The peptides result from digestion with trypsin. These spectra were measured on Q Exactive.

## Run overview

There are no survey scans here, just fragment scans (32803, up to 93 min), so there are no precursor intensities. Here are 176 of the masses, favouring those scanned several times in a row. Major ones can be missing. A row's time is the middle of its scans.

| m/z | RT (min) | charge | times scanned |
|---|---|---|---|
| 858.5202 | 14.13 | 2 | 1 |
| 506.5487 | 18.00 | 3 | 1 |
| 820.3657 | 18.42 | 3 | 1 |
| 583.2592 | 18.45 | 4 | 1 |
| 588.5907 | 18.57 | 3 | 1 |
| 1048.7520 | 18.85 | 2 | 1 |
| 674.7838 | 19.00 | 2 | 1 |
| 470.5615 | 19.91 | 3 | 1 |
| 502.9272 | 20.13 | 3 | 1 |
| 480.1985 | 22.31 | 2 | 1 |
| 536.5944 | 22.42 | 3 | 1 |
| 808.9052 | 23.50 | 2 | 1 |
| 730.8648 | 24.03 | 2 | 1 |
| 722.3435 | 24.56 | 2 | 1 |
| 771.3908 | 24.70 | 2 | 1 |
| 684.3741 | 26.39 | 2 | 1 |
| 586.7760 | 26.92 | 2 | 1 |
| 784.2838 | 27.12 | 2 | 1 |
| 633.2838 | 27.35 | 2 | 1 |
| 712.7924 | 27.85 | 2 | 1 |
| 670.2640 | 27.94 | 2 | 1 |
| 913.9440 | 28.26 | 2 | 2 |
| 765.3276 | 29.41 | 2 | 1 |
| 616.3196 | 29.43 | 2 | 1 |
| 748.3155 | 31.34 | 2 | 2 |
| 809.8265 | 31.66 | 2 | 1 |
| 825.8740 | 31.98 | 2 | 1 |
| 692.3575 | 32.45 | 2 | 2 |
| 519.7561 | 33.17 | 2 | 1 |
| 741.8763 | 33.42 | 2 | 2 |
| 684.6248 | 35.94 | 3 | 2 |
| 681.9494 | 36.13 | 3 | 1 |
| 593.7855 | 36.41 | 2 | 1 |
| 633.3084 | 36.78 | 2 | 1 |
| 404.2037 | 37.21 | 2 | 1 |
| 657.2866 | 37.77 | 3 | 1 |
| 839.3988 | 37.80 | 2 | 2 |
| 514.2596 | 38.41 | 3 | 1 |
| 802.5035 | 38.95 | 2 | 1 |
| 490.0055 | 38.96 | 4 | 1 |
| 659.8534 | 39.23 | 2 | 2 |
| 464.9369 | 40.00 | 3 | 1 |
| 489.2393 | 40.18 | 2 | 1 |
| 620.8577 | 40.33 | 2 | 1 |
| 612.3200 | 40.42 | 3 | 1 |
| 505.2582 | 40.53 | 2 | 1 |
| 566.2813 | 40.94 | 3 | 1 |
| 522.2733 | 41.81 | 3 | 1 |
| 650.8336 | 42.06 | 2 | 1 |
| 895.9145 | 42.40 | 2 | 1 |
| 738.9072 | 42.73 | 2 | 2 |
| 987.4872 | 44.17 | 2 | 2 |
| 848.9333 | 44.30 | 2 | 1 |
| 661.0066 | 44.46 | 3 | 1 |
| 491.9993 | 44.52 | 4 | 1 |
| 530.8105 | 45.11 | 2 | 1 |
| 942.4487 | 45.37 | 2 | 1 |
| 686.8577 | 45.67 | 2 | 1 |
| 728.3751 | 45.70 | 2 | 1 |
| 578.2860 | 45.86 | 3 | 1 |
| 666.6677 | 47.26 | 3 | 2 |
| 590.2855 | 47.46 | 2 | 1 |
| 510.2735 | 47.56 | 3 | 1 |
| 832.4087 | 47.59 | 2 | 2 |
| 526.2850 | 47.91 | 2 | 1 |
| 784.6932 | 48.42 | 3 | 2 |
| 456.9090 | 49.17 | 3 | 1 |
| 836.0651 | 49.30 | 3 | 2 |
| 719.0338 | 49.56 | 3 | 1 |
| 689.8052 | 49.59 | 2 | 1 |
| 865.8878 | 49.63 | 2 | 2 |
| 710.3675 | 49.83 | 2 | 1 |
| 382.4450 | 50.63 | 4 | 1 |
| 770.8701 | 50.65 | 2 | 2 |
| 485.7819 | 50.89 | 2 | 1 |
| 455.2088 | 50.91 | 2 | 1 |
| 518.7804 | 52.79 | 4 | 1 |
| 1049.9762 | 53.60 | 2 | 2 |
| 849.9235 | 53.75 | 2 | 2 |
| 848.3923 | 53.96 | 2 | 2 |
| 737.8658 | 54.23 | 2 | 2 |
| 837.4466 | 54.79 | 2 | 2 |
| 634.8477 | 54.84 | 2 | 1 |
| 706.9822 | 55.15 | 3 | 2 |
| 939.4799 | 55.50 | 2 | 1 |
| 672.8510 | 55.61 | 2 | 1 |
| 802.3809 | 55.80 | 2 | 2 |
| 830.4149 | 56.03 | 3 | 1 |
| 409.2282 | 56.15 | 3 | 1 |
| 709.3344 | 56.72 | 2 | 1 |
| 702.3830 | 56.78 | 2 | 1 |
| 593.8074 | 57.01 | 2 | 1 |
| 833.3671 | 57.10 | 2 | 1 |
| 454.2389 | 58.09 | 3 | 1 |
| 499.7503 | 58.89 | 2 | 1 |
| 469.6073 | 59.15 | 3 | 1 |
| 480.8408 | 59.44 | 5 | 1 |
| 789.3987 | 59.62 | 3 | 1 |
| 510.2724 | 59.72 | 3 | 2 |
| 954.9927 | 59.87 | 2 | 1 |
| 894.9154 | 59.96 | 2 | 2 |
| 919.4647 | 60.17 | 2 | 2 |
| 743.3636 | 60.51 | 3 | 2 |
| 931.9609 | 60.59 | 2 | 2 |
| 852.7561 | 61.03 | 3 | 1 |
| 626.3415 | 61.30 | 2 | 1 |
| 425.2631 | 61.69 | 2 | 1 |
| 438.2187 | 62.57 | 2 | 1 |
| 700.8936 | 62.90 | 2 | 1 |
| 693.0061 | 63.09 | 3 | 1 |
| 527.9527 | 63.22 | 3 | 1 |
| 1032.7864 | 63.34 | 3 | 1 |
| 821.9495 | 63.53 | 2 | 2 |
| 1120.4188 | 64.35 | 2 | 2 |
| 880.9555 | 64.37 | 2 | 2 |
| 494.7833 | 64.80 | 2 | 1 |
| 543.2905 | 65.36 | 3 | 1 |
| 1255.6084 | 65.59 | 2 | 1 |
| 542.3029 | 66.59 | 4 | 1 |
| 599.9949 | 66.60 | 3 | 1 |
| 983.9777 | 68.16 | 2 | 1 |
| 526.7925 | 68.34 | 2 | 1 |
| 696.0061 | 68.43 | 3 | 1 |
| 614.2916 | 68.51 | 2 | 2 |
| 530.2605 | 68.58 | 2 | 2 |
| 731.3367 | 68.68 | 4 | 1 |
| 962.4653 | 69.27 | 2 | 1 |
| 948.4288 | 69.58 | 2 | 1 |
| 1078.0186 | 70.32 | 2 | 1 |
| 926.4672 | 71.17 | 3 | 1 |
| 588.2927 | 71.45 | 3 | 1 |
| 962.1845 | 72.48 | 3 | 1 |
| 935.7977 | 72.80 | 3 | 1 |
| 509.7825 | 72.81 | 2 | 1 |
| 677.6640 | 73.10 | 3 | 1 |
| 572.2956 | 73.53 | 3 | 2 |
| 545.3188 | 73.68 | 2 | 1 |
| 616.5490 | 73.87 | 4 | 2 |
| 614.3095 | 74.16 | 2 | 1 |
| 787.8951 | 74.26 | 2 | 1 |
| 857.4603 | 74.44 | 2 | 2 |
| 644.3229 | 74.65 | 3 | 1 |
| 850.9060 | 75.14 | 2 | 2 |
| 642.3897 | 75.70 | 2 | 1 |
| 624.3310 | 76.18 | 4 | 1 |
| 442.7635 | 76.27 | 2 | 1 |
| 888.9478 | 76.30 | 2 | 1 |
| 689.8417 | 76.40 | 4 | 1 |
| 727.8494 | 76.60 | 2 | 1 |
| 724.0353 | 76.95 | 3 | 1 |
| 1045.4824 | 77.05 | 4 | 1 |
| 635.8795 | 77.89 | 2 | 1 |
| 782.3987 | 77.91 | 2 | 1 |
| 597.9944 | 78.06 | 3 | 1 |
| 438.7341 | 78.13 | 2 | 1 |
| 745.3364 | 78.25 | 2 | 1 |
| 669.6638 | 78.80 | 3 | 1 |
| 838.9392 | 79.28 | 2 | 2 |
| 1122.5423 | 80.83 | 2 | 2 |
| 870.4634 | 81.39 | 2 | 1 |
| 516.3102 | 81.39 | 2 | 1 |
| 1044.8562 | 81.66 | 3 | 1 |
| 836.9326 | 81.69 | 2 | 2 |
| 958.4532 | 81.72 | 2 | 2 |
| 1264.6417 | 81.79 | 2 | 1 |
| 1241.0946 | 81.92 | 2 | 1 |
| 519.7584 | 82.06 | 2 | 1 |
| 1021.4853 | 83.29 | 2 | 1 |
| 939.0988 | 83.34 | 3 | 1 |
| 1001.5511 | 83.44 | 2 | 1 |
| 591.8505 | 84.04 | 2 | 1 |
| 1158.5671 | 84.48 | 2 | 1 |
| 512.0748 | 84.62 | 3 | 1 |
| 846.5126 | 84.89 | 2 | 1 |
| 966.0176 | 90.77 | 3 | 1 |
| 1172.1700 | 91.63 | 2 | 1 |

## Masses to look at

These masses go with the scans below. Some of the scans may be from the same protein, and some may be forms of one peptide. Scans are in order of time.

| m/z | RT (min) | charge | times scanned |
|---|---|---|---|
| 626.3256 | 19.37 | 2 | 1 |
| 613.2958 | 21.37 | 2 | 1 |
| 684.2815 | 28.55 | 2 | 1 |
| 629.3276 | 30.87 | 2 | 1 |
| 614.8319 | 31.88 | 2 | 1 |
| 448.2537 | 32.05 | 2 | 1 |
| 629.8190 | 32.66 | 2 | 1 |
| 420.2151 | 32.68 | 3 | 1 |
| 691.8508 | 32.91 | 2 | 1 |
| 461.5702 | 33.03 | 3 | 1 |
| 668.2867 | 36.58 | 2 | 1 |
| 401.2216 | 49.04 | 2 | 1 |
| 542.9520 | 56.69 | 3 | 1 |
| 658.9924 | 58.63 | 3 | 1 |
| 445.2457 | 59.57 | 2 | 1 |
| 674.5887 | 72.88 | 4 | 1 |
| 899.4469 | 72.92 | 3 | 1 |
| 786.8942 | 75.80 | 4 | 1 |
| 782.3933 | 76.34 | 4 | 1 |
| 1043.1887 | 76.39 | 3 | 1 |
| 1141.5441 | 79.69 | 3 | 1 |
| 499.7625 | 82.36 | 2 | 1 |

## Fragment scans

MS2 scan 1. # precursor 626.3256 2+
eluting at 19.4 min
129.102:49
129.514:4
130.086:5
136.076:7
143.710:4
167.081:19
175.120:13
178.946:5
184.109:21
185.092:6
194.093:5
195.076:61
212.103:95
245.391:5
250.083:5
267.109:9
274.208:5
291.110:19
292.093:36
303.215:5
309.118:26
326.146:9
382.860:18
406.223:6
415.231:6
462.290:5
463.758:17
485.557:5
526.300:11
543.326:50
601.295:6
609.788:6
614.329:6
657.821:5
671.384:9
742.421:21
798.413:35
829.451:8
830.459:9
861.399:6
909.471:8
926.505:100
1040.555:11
Peptide matches:
  NPNPSAQPE(+14.02)RK (90%)
Annotated peaks: 926.505 [y8], 212.103 [b2], 195.076 [b2-NH3], 543.326 [y4], 129.102 [y1-H2O], 309.118 [b3-NH3], 184.109 [a2], 742.421 [y6], 167.081 [int. PS-H2O], 463.758 [y8 2+], 1040.555 [y9], 526.300 [y4-NH3], 326.146 [b3], 671.384 [y5], 829.451 [y7], 909.471 [y8-NH3], 406.223 [y7-H2O 2+], 415.231 [y7 2+], 185.092 [int. PS], 130.086 [y1-NH3], 194.093 [b2-H2O], 303.215 [y2]

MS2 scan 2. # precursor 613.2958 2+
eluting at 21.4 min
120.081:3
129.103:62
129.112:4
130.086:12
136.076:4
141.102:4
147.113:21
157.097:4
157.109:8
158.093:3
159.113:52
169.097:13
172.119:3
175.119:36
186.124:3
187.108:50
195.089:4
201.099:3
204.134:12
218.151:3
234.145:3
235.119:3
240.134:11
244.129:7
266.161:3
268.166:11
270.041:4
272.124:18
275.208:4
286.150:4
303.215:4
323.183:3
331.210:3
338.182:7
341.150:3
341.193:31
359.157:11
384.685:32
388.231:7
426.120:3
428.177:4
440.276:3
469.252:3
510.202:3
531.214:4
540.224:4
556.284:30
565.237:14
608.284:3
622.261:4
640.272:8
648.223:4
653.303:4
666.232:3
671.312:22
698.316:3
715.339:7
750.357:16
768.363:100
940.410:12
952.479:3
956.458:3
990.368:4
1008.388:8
Peptide matches:
  VSVGDPN(+0.98)SQHGK (99%)
Annotated peaks: 768.363 [y7], 129.103 [y1-H2O], 159.113 [a2], 187.108 [b2], 384.685 [y7 2+], 341.193 [y3], 556.284 [y5], 671.312 [y6], 147.113 [y1], 272.124 [int. VGD], 750.357 [y7-H2O], 565.237 [int. PN(+0.98)SQH], 169.097 [b2-H2O], 130.086 [y1-NH3], 204.134 [y2], 940.410 [y9], 268.166 [b3-H2O], 359.157 [int. SVGD], 244.129 [int. SVG], 428.177 [int. PN(+0.98)SQ], 622.261 [int. PN(+0.98)SQHG], 157.097 [int. VG], 195.089 [int. HG], 653.303 [y6-H2O], 186.124 [y2-H2O], 469.252 [y4], 323.183 [y3-H2O]

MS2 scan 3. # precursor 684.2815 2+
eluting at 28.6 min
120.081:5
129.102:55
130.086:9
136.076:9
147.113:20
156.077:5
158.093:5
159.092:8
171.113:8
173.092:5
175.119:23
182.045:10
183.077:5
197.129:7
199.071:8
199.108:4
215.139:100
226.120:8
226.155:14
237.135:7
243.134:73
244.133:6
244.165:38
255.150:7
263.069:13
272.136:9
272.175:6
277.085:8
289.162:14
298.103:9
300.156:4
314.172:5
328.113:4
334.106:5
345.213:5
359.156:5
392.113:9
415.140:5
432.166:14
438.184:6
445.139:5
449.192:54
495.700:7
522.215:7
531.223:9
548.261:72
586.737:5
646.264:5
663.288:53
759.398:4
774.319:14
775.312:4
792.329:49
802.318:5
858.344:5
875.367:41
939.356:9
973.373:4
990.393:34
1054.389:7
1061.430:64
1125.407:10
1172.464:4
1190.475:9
Peptide matches:
  LEADM(+15.99)EDVC(+57.02)NR (99%)
Annotated peaks: 215.139 [a2], 243.134 [b2], 548.261 [y4], 1061.430 [y9-CH4SO], 449.192 [y3], 663.288 [y5], 792.329 [y6], 875.367 [y7-CH4SO], 990.393 [y8-CH4SO], 175.119 [y1], 289.162 [y2], 774.319 [y6-H2O], 432.166 [y3-NH3], 263.069 [int. DM(+15.99)], 939.356 [y7], 392.113 [int. DM(+15.99)E], 272.136 [y2-NH3], 1190.475 [y10-CH4SO], 277.085 [int. M(+15.99)E], 1054.389 [y8], 314.172 [b3], 646.264 [y5-NH3], 158.093 [y1-NH3], 334.106 [int. ADM(+15.99)]

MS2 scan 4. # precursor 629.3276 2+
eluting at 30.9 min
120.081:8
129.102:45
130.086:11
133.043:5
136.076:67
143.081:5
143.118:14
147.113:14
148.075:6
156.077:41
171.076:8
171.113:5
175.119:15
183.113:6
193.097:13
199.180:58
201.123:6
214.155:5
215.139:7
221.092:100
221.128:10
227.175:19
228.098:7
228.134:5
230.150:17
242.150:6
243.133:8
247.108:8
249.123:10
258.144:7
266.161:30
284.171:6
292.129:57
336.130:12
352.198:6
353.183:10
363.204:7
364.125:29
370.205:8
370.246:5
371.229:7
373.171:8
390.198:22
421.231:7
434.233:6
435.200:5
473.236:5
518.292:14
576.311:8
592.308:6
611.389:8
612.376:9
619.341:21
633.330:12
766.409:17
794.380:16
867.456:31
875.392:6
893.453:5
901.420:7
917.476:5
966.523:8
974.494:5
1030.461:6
Peptide matches:
  YGAVTFTKNEK (99%)
Annotated peaks: 221.092 [b2], 136.076 [Imm-Y], 292.129 [b3], 129.102 [y1-H2O], 867.456 [y7], 390.198 [y3], 619.341 [y5], 766.409 [y6], 230.150 [int. TK], 147.113 [y1], 518.292 [y4], 143.118 [int. AV-CO], 193.097 [a2], 130.086 [y1-NH3], 221.128 [int. TF-CO], 249.123 [int. TF], 966.523 [y8], 120.081 [Imm-F], 373.171 [y3-NH3], 258.144 [y2-H2O], 201.123 [int. VT], 434.233 [y7 2+], 183.113 [int. VT-H2O], 171.113 [int. AV], 473.236 [int. TKNE], 228.134 [int. GAV]

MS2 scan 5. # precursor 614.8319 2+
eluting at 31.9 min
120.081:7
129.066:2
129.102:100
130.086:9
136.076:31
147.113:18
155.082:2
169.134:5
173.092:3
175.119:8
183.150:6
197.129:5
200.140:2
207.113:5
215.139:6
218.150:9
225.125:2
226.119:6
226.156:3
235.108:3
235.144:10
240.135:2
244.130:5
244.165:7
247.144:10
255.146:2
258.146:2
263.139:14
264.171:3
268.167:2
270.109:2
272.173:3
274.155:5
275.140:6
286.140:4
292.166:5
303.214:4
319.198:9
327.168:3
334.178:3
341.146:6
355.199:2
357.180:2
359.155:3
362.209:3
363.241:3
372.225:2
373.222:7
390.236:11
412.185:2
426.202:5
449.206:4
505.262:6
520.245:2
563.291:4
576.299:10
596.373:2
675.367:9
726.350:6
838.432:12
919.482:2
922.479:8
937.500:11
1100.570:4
Peptide matches:
  KYVYVADATAK (99%)
Annotated peaks: 129.102 [y1-H2O], 136.076 [Imm-Y], 147.113 [y1], 838.432 [y8], 937.500 [y9], 390.236 [y4], 576.299 [y6], 319.198 [y3], 218.150 [y2], 130.086 [y1-NH3], 675.367 [y7], 373.222 [b3-H2O], 505.262 [y5], 275.140 [b2-NH3], 292.166 [b2], 274.155 [b2-H2O], 426.202 [int. YVY], 244.130 [y5-H2O 2+], 1100.570 [y10], 449.206 [int. YVAD], 286.140 [int. VAD], 359.155 [int. ADAT], 334.178 [int. YVA], 362.209 [int. VYV], 363.241 [a3], 264.171 [a2], 200.140 [y2-H2O], 372.225 [y4-H2O], 919.482 [y9-H2O]

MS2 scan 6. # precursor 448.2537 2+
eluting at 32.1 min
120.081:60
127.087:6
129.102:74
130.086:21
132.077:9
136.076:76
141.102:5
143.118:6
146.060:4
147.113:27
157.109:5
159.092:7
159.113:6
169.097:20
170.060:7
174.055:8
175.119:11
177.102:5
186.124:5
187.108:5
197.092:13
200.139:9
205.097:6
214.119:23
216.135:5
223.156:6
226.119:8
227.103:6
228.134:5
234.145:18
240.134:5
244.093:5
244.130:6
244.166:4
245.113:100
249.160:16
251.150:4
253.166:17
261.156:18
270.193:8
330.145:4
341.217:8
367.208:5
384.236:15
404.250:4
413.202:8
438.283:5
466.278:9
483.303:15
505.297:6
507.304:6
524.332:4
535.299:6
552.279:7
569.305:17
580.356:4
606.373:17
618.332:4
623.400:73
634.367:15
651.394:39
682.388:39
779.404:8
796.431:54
Peptide matches:
  VNIRPAPE (99%)
Annotated peaks: 245.113 [y2], 623.400 [a6], 796.431 [y7], 651.394 [b6], 682.388 [y6], 214.119 [b2], 569.305 [y5], 483.303 [b4], 634.367 [b6-NH3], 384.236 [int. NIR], 197.092 [b2-NH3], 466.278 [b4-NH3], 413.202 [y4], 779.404 [y7-NH3], 552.279 [y5-NH3], 227.103 [y2-H2O], 438.283 [int. IRPA], 186.124 [a2], 580.356 [b5]

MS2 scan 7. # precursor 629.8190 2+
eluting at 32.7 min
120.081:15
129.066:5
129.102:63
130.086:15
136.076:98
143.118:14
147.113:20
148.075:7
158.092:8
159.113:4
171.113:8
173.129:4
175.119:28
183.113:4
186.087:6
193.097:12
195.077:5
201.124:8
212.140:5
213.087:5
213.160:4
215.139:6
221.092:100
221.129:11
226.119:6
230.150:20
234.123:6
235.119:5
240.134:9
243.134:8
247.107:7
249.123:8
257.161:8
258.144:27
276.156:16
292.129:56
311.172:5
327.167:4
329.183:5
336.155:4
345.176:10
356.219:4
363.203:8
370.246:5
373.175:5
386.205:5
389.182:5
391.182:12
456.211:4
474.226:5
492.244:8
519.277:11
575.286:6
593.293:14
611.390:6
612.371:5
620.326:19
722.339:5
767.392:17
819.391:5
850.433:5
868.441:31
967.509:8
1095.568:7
Compared with scan 4, the neutral mass is about 0.98 Da heavier. Recurring here: scan 4's b2, b3 and y1. Shifted by that mass: that scan's y3 to 391.182, y4 to 519.277, y5 to 620.326, y6 to 767.392, y8 to 967.509.
Peptide matches:
  YGAVTFTKN(+0.98)EK (99%)
Annotated peaks: 221.092 [b2], 136.076 [Imm-Y], 129.102 [y1-H2O], 292.129 [b3], 258.144 [y2-H2O], 230.150 [int. TK], 147.113 [y1], 620.326 [y5], 767.392 [y6], 276.156 [y2], 130.086 [y1-NH3], 120.081 [Imm-F], 143.118 [int. AV-CO], 391.182 [y3], 193.097 [a2], 221.129 [int. TF-CO], 519.277 [y4], 345.176 [int. TKN(+0.98)], 201.124 [int. VT], 967.509 [y8], 249.123 [int. TF], 171.113 [int. AV], 492.244 [b5], 1095.568 [y10], 212.140 [int. TK-H2O], 129.066 [int. GA], 329.183 [int. GAVT], 373.175 [y3-H2O], 173.129 [int. VT-CO], 183.113 [int. VT-H2O], 327.167 [int. TKN(+0.98)-H2O]

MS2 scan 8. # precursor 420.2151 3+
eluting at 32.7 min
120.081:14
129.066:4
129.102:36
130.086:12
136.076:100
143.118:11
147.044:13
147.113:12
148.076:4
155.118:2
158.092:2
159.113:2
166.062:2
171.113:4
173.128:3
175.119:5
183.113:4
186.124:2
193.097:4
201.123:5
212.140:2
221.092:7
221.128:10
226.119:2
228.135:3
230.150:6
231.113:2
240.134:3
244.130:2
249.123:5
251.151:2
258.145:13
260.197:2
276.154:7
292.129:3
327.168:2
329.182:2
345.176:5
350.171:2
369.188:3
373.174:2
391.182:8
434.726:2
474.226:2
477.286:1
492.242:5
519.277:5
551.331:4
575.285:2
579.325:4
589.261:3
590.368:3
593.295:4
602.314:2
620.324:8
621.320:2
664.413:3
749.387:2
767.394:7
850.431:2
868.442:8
Same neutral mass as scan 7, in a different charge state and at about the same time. The peaks in common include scan 7's b3, b5, y1, y2, y3, y4, y5 and y6.
Peptide matches:
  YGAVTFTKN(+0.98)EK (99%)
Annotated peaks: 136.076 [Imm-Y], 129.102 [y1-H2O], 120.081 [Imm-F], 258.145 [y2-H2O], 130.086 [y1-NH3], 147.113 [y1], 143.118 [int. AV-CO], 221.128 [int. TF-CO], 391.182 [y3], 620.324 [y5], 276.154 [y2], 767.394 [y6], 221.092 [b2], 230.150 [int. TK], 201.123 [int. VT], 249.123 [int. TF], 519.277 [y4], 492.242 [b5], 345.176 [int. TKN(+0.98)], 183.113 [int. VT-H2O], 171.113 [int. AV], 129.066 [int. GA], 193.097 [a2], 228.135 [int. GAV], 292.129 [b3], 173.128 [int. VT-CO], 212.140 [int. TK-H2O], 244.130 [int. KN(+0.98)], 329.182 [int. GAVT], 327.168 [int. TKN(+0.98)-H2O], 373.174 [y3-H2O], 231.113 [int. TF-H2O], 434.726 [b8 2+], 749.387 [y6-H2O], 350.171 [int. TFT], 602.314 [y5-H2O]

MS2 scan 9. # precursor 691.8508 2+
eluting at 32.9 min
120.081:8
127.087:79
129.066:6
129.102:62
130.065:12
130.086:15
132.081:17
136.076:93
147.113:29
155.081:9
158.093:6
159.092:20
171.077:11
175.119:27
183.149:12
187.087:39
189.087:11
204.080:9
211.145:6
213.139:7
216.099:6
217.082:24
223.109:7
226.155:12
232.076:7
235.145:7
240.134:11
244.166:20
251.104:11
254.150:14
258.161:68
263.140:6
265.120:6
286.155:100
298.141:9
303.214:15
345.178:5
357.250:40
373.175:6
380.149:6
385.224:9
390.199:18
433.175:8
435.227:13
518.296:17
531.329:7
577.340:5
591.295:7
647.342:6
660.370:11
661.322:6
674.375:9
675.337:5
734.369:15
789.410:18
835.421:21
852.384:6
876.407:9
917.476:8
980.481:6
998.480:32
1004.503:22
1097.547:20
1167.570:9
Peptide matches:
  VWVYTSEKNEK (99%)
Annotated peaks: 286.155 [b2], 136.076 [Imm-Y], 258.161 [a2], 129.102 [y1-H2O], 998.480 [y8], 147.113 [y1], 217.082 [int. SE], 835.421 [y7], 159.092 [Imm-W], 1097.547 [y9], 390.199 [y3], 518.296 [y4], 130.086 [y1-NH3], 734.369 [y6], 189.087 [int. TS], 171.077 [int. TS-H2O], 385.224 [b3], 235.145 [int. VY-CO], 265.120 [int. YT], 647.342 [y5], 263.140 [int. VY], 373.175 [y3-NH3], 345.178 [int. SEK]

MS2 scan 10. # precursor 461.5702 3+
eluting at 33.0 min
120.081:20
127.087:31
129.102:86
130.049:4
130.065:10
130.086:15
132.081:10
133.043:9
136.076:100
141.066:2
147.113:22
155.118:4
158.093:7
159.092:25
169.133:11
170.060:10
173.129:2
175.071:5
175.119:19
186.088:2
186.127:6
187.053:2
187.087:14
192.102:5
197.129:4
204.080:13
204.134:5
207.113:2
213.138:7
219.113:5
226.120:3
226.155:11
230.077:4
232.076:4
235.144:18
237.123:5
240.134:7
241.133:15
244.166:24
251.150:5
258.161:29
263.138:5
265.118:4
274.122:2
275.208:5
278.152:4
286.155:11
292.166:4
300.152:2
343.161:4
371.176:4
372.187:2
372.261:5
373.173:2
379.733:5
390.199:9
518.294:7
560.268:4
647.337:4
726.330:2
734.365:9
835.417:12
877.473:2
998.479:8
The same neutral mass as scan 9, in a different charge state and at about the same time. The peaks in common include scan 9's b2, y1, y3, y4, y5, y6, y7 and y8.
Peptide matches:
  VWVYTSEKNEK (98%)
Annotated peaks: 136.076 [Imm-Y], 129.102 [y1-H2O], 258.161 [a2], 159.092 [Imm-W], 147.113 [y1], 130.086 [y1-NH3], 835.417 [y7], 286.155 [b2], 390.199 [y3], 734.365 [y6], 998.479 [y8], 518.294 [y4], 647.337 [y5], 372.187 [y3-H2O], 373.173 [y3-NH3]

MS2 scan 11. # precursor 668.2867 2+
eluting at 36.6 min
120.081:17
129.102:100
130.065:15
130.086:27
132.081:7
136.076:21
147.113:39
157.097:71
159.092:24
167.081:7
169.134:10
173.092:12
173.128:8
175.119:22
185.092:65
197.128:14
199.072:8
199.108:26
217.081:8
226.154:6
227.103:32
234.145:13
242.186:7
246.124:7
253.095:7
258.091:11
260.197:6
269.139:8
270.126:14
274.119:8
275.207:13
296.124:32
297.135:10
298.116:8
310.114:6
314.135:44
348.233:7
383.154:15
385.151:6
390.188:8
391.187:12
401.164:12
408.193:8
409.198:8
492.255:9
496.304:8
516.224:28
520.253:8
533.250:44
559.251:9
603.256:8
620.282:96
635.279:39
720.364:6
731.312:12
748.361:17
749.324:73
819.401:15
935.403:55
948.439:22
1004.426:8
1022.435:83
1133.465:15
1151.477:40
Peptide matches:
  SPESWESPC(+57.02)TR (99%)
Annotated peaks: 620.282 [y5], 1022.435 [y8], 749.324 [y6], 157.097 [a2], 185.092 [b2], 935.403 [y7], 314.135 [b3], 533.250 [y4], 1151.477 [y9], 227.103 [int. PE], 296.124 [b3-H2O], 516.224 [y4-NH3], 199.108 [int. PE-CO], 159.092 [Imm-W], 175.119 [y1], 383.154 [b4-H2O], 1133.465 [y9-H2O], 731.312 [y6-H2O], 401.164 [b4], 258.091 [int. PC(+57.02)], 603.256 [y5-NH3], 1004.426 [y8-H2O], 274.119 [int. SW], 199.072 [int. ES-H2O], 217.081 [int. ES], 246.124 [int. SW-CO], 167.081 [b2-H2O]

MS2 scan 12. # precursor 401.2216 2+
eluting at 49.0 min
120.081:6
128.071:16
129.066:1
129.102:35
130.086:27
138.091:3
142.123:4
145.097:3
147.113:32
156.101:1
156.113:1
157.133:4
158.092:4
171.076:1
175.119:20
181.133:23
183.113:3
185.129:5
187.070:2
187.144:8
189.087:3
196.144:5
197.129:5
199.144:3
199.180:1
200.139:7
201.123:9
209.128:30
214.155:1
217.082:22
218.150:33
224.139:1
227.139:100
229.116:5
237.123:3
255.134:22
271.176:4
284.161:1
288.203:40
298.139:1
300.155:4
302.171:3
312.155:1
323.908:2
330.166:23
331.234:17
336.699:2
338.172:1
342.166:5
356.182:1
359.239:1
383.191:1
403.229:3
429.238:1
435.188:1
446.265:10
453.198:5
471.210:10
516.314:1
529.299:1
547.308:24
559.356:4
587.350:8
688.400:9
Peptide matches:
  (+26.02)-EVTDLAK (80%)
  another sequence or form (20%)
Annotated peaks: 227.139 [a2], 129.102 [y1-H2O], 218.150 [y2], 147.113 [y1], 130.086 [y1-NH3], 547.308 [y5], 330.166 [int. TDL], 255.134 [b2], 217.082 [int. TD], 331.234 [y3], 128.071 [a1], 471.210 [b4], 446.265 [y4], 201.123 [y2-NH3], 200.139 [y2-H2O], 185.129 [int. LA], 453.198 [b4-H2O], 157.133 [int. LA-CO], 300.155 [int. DLA], 237.123 [b2-H2O], 189.087 [int. TD-CO], 356.182 [b3], 338.172 [b3-H2O], 529.299 [y5-H2O], 312.155 [int. TDL-H2O], 429.238 [y4-NH3]

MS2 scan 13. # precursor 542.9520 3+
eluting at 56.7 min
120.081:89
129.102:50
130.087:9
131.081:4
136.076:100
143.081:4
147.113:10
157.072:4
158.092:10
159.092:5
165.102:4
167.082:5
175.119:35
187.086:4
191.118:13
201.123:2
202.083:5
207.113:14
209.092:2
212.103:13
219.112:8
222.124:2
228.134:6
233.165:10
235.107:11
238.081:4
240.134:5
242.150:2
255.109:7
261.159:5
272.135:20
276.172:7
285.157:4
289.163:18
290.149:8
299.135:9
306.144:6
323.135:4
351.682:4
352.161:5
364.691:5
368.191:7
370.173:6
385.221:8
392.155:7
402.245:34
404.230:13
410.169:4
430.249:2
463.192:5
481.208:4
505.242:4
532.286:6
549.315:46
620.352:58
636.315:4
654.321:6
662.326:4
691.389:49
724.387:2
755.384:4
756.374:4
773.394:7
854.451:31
Peptide matches:
  FKQPNSAYAAFLNR (98%)
Annotated peaks: 136.076 [Imm-Y], 120.081 [Imm-F], 620.352 [y5], 691.389 [y6], 549.315 [y4], 175.119 [y1], 402.245 [y3], 854.451 [y7], 272.135 [y2-NH3], 289.163 [y2], 207.113 [int. AY-CO], 212.103 [int. PN], 404.230 [b3], 191.118 [int. AF-CO], 235.107 [int. AY], 233.165 [int. FL-CO], 158.092 [y1-NH3], 299.135 [int. PNS], 219.112 [int. AF], 290.149 [int. AAF], 385.221 [y3-NH3], 773.394 [b7], 276.172 [b2], 370.173 [int. PNSA], 306.144 [int. AYA], 532.286 [y4-NH3], 228.134 [int. LN], 261.159 [int. FL], 202.083 [int. NS], 756.374 [b7-NH3], 755.384 [b7-H2O], 351.682 [b6 2+], 143.081 [int. AA]

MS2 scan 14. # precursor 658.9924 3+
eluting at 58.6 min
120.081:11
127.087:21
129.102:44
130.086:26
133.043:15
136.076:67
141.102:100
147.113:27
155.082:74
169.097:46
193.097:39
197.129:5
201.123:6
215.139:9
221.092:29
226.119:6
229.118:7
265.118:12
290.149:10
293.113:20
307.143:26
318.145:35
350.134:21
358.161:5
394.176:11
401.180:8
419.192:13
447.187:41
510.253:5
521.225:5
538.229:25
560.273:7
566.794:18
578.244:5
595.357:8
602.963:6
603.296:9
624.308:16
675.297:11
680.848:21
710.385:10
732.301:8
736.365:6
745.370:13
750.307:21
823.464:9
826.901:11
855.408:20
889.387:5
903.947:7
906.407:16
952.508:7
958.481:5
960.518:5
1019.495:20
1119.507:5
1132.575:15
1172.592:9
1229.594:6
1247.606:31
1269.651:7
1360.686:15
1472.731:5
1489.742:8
Peptide matches:
  PAPGYEIDIIRPDGSSC(+57.02)K (90%)
Annotated peaks: 141.102 [a2], 155.082 [int. PG], 136.076 [Imm-Y], 169.097 [b2], 129.102 [y1-H2O], 447.187 [int. PGYE], 193.097 [int. GY-CO], 318.145 [int. PGY], 1247.606 [y11], 221.092 [int. GY], 147.113 [y1], 307.143 [y2], 130.086 [y1-NH3], 538.229 [y5], 750.307 [y7], 127.087 [int. PG-CO], 680.848 [y12 2+], 350.134 [int. GYE], 855.408 [y15 2+], 1019.495 [y9], 293.113 [int. YE], 566.794 [y10 2+], 906.407 [y8], 624.308 [y11 2+], 133.043 [Imm-C(cam)], 1360.686 [y12], 1132.575 [y10], 745.370 [y13 2+], 265.118 [int. YE-CO], 675.297 [int. PGYEID], 394.176 [y3], 826.901 [y14 2+], 603.296 [y16 3+ isotope], 732.301 [y7-H2O], 1489.742 [y13], 560.273 [int. PGYEI], 229.118 [int. ID], 903.947 [y16 2+], 1229.594 [y11-H2O], 226.119 [int. APG], 602.963 [y16 3+], 736.365 [y13-H2O 2+], 201.123 [int. ID-CO], 358.161 [int. EID], 521.225 [int. YEID], 510.253 [y9 2+], 889.387 [y8-NH3]

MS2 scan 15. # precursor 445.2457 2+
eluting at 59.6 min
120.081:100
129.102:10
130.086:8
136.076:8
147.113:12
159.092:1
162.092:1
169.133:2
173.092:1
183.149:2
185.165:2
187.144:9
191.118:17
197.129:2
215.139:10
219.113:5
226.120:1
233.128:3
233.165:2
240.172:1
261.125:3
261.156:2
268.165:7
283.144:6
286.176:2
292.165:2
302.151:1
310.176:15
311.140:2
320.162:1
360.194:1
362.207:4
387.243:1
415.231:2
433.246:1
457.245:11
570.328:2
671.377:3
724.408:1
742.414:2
Peptide matches:
  FATIFYK (99%)
Annotated peaks: 120.081 [Imm-F], 191.118 [a2], 310.176 [y2], 147.113 [y1], 457.245 [y3], 129.102 [y1-H2O], 215.139 [int. TI], 187.144 [int. TI-CO], 136.076 [Imm-Y], 130.086 [y1-NH3], 268.165 [int. ATI-H2O], 283.144 [int. FY-CO], 219.113 [b2], 362.207 [int. TIF], 671.377 [y5], 742.414 [y6], 570.328 [y4], 292.165 [a3], 197.129 [int. TI-H2O], 311.140 [int. FY], 286.176 [int. ATI], 415.231 [b4-H2O], 724.408 [y6-H2O], 433.246 [b4], 320.162 [b3], 173.092 [int. AT], 302.151 [b3-H2O]

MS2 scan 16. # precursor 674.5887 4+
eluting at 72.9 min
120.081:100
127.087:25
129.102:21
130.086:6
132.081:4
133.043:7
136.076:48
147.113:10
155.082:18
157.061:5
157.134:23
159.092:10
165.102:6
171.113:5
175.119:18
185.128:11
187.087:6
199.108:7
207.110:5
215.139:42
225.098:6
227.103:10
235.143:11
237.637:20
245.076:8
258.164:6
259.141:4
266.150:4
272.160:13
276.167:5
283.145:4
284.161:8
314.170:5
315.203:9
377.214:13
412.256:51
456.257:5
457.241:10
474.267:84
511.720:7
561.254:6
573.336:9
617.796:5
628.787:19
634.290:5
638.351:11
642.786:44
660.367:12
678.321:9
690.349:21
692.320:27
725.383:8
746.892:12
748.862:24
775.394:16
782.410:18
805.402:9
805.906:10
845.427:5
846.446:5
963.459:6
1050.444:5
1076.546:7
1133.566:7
Peptide matches:
  YVSHFETEGPHVLLYFDSVPTTR isolated at M+1 (99%)
Annotated peaks: 120.081 [Imm-F], 474.267 [y4], 136.076 [Imm-Y], 642.786 [b11 2+], 692.320 [b12 2+], 127.087 [int. GP-CO], 748.862 [b13 2+], 237.637 [y4 2+], 155.082 [int. GP], 175.119 [y1], 775.394 [y7], 377.214 [y3], 660.367 [y6], 235.143 [a2], 805.906 [b14 2+ isotope], 457.241 [y4-NH3], 805.402 [b14 2+], 573.336 [y5], 284.161 [int. SVP], 199.108 [int. PT], 225.098 [int. SH], 1050.444 [b9], 171.113 [int. PT-CO], 456.257 [y4-H2O], 276.167 [y2], 266.150 [int. SVP-H2O], 259.141 [y2-NH3]

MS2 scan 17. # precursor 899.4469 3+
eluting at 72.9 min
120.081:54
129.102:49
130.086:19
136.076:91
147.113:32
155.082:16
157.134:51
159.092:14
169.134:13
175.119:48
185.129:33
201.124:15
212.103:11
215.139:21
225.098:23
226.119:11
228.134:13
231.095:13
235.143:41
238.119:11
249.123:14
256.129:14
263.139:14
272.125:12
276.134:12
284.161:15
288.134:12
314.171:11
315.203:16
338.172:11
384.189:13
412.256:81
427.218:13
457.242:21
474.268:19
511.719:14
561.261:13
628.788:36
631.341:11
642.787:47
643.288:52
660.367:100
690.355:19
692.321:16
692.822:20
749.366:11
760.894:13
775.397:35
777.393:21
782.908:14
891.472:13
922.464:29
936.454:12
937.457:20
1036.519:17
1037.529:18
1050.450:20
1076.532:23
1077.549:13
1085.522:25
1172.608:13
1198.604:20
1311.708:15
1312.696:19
Peptide matches:
  YVSHFETEGPHVLLYFDSVPTTR isolated at M+2 (99%)
Annotated peaks: 660.367 [y6], 136.076 [Imm-Y], 120.081 [Imm-F], 643.288 [b11 2+ isotope], 175.119 [y1], 642.787 [b11 2+], 235.143 [a2], 775.397 [y7], 922.464 [y8], 1085.522 [y9], 457.242 [y4-NH3], 692.822 [b12 2+ isotope], 1050.450 [b9], 1198.604 [y10], 474.268 [y4], 692.321 [b12 2+], 284.161 [int. SVP], 1311.708 [y11], 263.139 [b2]

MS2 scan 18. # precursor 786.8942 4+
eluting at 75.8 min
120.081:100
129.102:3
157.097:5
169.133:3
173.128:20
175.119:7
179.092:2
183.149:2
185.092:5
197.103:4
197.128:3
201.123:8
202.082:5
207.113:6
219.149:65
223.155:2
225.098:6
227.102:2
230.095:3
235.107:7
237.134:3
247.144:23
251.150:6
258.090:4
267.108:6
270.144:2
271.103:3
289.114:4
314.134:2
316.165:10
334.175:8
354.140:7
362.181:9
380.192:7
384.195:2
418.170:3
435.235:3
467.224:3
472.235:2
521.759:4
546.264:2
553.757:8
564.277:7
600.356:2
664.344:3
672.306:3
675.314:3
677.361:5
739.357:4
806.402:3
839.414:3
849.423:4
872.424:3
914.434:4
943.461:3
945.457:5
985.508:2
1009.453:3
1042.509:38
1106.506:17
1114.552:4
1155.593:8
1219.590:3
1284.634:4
Peptide matches:
  VFSLSNSFVHLEPLSHELPC(+57.02)GQTQM(+15.99)IR isolated at M+2 (90%)
Annotated peaks: 120.081 [Imm-F], 219.149 [a2], 1042.509 [y9-CH4SO], 247.144 [b2], 173.128 [int. SL-CO], 1106.506 [y9], 316.165 [b3-H2O], 362.181 [int. HLE-H2O], 201.123 [int. SL], 1155.593 [y10-CH4SO], 334.175 [b3], 553.757 [y9 2+], 380.192 [int. HLE], 235.107 [int. FS], 354.140 [int. SHE], 564.277 [int. PLSHE], 175.119 [y1], 267.108 [int. HE], 207.113 [int. FS-CO], 225.098 [int. SH], 251.150 [int. HL], 202.082 [int. SN], 677.361 [int. PLSHEL], 945.457 [y8-CH4SO], 521.759 [y9-CH4SO 2+], 258.090 [int. PC(+57.02)], 849.423 [y7], 197.103 [int. SH-CO], 1284.634 [y11-CH4SO], 289.114 [int. SNS], 271.103 [int. SNS-H2O], 435.235 [y3], 1219.590 [y10], 237.134 [int. VH], 230.095 [int. PC(+57.02)-CO], 1009.453 [y8], 664.344 [y5], 467.224 [int. LSHE], 223.155 [int. HL-CO], 546.264 [y4-NH3], 227.102 [int. EP]

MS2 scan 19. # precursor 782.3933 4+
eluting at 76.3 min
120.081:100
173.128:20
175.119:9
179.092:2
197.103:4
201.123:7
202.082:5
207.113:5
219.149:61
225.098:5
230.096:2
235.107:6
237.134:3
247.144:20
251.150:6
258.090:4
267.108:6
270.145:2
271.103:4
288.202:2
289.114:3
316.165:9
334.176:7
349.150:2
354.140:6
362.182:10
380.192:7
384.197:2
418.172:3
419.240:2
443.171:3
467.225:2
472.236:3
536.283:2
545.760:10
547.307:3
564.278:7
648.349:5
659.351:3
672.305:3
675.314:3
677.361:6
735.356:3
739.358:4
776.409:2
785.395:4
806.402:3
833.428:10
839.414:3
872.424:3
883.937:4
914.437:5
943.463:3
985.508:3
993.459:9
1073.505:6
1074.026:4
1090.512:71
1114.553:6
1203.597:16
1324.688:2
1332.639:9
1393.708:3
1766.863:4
Peptide matches:
  VFSLSNSFVHLEPLSHELPC(+57.02)GQTQMIR (99%)
Annotated peaks: 120.081 [Imm-F], 1090.512 [y9], 219.149 [a2], 247.144 [b2], 173.128 [int. SL-CO], 1203.597 [y10], 545.760 [y9 2+], 833.428 [y7], 316.165 [b3-H2O], 175.119 [y1], 993.459 [y8], 1332.639 [y11], 201.123 [int. SL], 380.192 [y6-NH3 2+], 564.278 [int. PLSHE], 334.176 [b3], 354.140 [int. SHE], 1114.553 [y19-NH3 2+], 235.107 [int. FS], 267.108 [int. HE], 251.150 [int. HL], 677.361 [int. PLSHEL], 225.098 [int. SH], 202.082 [int. SN], 648.349 [y5], 207.113 [int. FS-CO], 1766.863 [y15], 197.103 [int. SH-CO], 258.090 [int. PC(+57.02)], 883.937 [y15 2+], 271.103 [int. SNS-H2O], 289.114 [int. SNS], 237.134 [int. VH], 443.171 [int. PC(+57.02)GQ], 547.307 [y4], 467.225 [int. LSHE], 230.096 [int. PC(+57.02)-CO], 776.409 [y6], 419.240 [y3], 349.150 [int. NSF], 288.202 [y2]

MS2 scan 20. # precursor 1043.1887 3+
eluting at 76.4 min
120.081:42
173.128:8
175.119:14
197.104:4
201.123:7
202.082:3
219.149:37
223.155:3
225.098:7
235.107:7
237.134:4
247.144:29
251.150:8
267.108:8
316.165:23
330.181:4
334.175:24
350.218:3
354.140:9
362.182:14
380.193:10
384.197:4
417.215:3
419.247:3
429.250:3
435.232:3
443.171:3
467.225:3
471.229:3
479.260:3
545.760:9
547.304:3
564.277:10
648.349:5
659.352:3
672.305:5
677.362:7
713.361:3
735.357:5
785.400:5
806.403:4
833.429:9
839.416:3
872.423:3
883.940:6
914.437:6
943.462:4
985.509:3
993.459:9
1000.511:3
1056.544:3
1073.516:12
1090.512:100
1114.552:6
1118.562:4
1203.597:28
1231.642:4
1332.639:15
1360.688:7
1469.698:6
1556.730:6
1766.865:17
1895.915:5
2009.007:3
Peptide matches:
  VFSLSNSFVHLEPLSHELPC(+57.02)GQTQMIR isolated at M+1 (99%)
Annotated peaks: 1090.512 [y9], 120.081 [Imm-F], 219.149 [a2], 247.144 [b2], 1203.597 [y10], 334.175 [b3], 316.165 [b3-H2O], 1766.865 [y15], 1332.639 [y11], 175.119 [y1], 564.277 [int. PLSHE], 380.193 [y6-NH3 2+], 833.429 [y7], 993.459 [y8], 354.140 [int. SHE], 545.760 [y9 2+], 173.128 [int. SL-CO], 267.108 [int. HE], 251.150 [int. HL], 677.362 [int. PLSHEL], 235.107 [int. FS], 225.098 [int. SH], 1360.688 [b12], 201.123 [int. SL], 883.940 [y15 2+], 1469.698 [y12], 1114.552 [y19-NH3 2+], 1556.730 [y13], 648.349 [y5], 1895.915 [y16], 1118.562 [b10], 237.134 [int. VH], 1231.642 [b11], 197.104 [int. SH-CO], 202.082 [int. SN], 435.232 [int. PLSH], 429.250 [b4-H2O], 479.260 [int. VHLE], 443.171 [int. PC(+57.02)GQ], 467.225 [int. LSHE], 547.304 [y4], 350.218 [int. VHL], 417.215 [y7 2+], 2009.007 [y17], 223.155 [int. HL-CO], 419.247 [y3]

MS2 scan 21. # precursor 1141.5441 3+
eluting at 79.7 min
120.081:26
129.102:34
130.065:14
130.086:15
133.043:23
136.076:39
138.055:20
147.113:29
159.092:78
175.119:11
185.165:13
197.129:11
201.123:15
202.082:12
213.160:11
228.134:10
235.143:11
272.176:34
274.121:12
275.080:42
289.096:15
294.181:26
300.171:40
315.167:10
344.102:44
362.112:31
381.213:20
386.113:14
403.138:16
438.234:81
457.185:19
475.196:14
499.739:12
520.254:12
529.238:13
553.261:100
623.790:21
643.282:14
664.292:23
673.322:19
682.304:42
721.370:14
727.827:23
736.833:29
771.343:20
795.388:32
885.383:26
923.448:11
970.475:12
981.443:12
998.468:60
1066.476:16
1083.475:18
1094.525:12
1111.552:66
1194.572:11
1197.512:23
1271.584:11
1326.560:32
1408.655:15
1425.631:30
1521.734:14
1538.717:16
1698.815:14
Peptide matches:
  YVEHNQNLIC(+57.02)NSLLWLVENC(+57.02)QLEN(+0.98)GSFK (99%)
Annotated peaks: 553.261 [y5], 438.234 [y4], 159.092 [Imm-W], 1111.552 [b9], 998.468 [b8], 344.102 [int. C(+57.02)NS-H2O], 275.080 [int. C(+57.02)N], 682.304 [y6], 300.171 [int. LW], 136.076 [Imm-Y], 129.102 [y1-H2O], 272.176 [int. LW-CO], 795.388 [y7], 1326.560 [y11], 362.112 [int. C(+57.02)NS], 1425.631 [y12], 147.113 [y1], 736.833 [b12 2+], 885.383 [b7], 294.181 [y2], 120.081 [Imm-F], 664.292 [y6-H2O], 1197.512 [y10], 133.043 [Imm-C(cam)], 727.827 [b12-H2O 2+], 381.213 [y3], 771.343 [b6], 1083.475 [y9], 403.138 [int. NC(+57.02)Q], 1538.717 [y13], 201.123 [int. SL], 130.086 [y1-NH3], 289.096 [int. C(+57.02)Q], 1698.815 [b14], 475.196 [int. IC(+57.02)NS], 643.282 [b5], 185.165 [int. LV-CO], 529.238 [b4], 970.475 [a8], 274.121 [int. IC(+57.02)], 1094.525 [b9-NH3], 499.739 [b8 2+], 202.082 [int. NS], 981.443 [b8-NH3], 1271.584 [b10], 235.143 [a2], 923.448 [y8], 213.160 [int. LV], 315.167 [int. NSL], 228.134 [int. NL]

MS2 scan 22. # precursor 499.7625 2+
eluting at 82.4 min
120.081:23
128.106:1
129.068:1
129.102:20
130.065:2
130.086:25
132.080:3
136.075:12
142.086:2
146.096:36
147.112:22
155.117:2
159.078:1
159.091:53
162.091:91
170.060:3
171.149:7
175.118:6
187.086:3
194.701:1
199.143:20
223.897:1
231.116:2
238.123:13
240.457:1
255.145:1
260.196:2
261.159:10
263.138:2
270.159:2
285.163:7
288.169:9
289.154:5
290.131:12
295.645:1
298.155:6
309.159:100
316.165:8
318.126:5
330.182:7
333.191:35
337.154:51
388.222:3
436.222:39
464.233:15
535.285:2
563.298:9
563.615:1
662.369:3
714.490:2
Peptide matches:
  (+26.02)-FYVVMWK (90%)
Annotated peaks: 309.159 [a2], 159.091 [Imm-W], 337.154 [b2], 436.222 [b3], 146.096 [a1], 333.191 [y2], 130.086 [y1-NH3], 120.081 [Imm-F], 147.112 [y1], 129.102 [y1-H2O], 199.143 [int. VV], 464.233 [y3], 290.131 [int. MW-CO], 136.075 [Imm-Y], 563.298 [y4], 316.165 [y2-NH3], 330.182 [int. VVM], 171.149 [int. VV-CO], 318.126 [int. MW], 662.369 [y5], 535.285 [b4], 231.116 [int. VM], 263.138 [int. YV]

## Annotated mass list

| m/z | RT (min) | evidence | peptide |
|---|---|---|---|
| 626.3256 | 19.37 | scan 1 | NPNPSAQPE(+14.02)RK |
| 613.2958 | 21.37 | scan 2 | VSVGDPN(+0.98)SQHGK |
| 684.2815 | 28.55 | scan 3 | LEADM(+15.99)EDVC(+57.02)NR |
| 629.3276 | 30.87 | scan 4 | YGAVTFTKNEK |
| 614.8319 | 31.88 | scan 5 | KYVYVADATAK |
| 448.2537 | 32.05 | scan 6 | VNIRPAPE |
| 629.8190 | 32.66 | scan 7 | YGAVTFTKN(+0.98)EK |
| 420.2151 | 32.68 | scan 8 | YGAVTFTKN(+0.98)EK |
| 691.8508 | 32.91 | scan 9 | VWVYTSEKNEK |
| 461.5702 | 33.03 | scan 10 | VWVYTSEKNEK |
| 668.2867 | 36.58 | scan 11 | SPESWESPC(+57.02)TR |
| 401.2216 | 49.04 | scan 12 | (+26.02)-EVTDLAK (uncertain) |
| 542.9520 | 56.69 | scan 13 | FKQPNSAYAAFLNR |
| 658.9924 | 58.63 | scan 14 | PAPGYEIDIIRPDGSSC(+57.02)K |
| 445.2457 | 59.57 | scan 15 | FATIFYK |
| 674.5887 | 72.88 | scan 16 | YVSHFETEGPHVLLYFDSVPTTR isolated at M+1 |
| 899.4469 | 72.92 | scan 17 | YVSHFETEGPHVLLYFDSVPTTR isolated at M+2 |
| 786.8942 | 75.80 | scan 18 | VFSLSNSFVHLEPLSHELPC(+57.02)GQTQM(+15.99)IR isolated at M+2 |
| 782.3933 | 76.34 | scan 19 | VFSLSNSFVHLEPLSHELPC(+57.02)GQTQMIR |
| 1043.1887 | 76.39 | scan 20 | VFSLSNSFVHLEPLSHELPC(+57.02)GQTQMIR isolated at M+1 |
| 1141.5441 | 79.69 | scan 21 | YVEHNQNLIC(+57.02)NSLLWLVENC(+57.02)QLEN(+0.98)GSFK |
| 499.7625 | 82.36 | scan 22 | (+26.02)-FYVVMWK |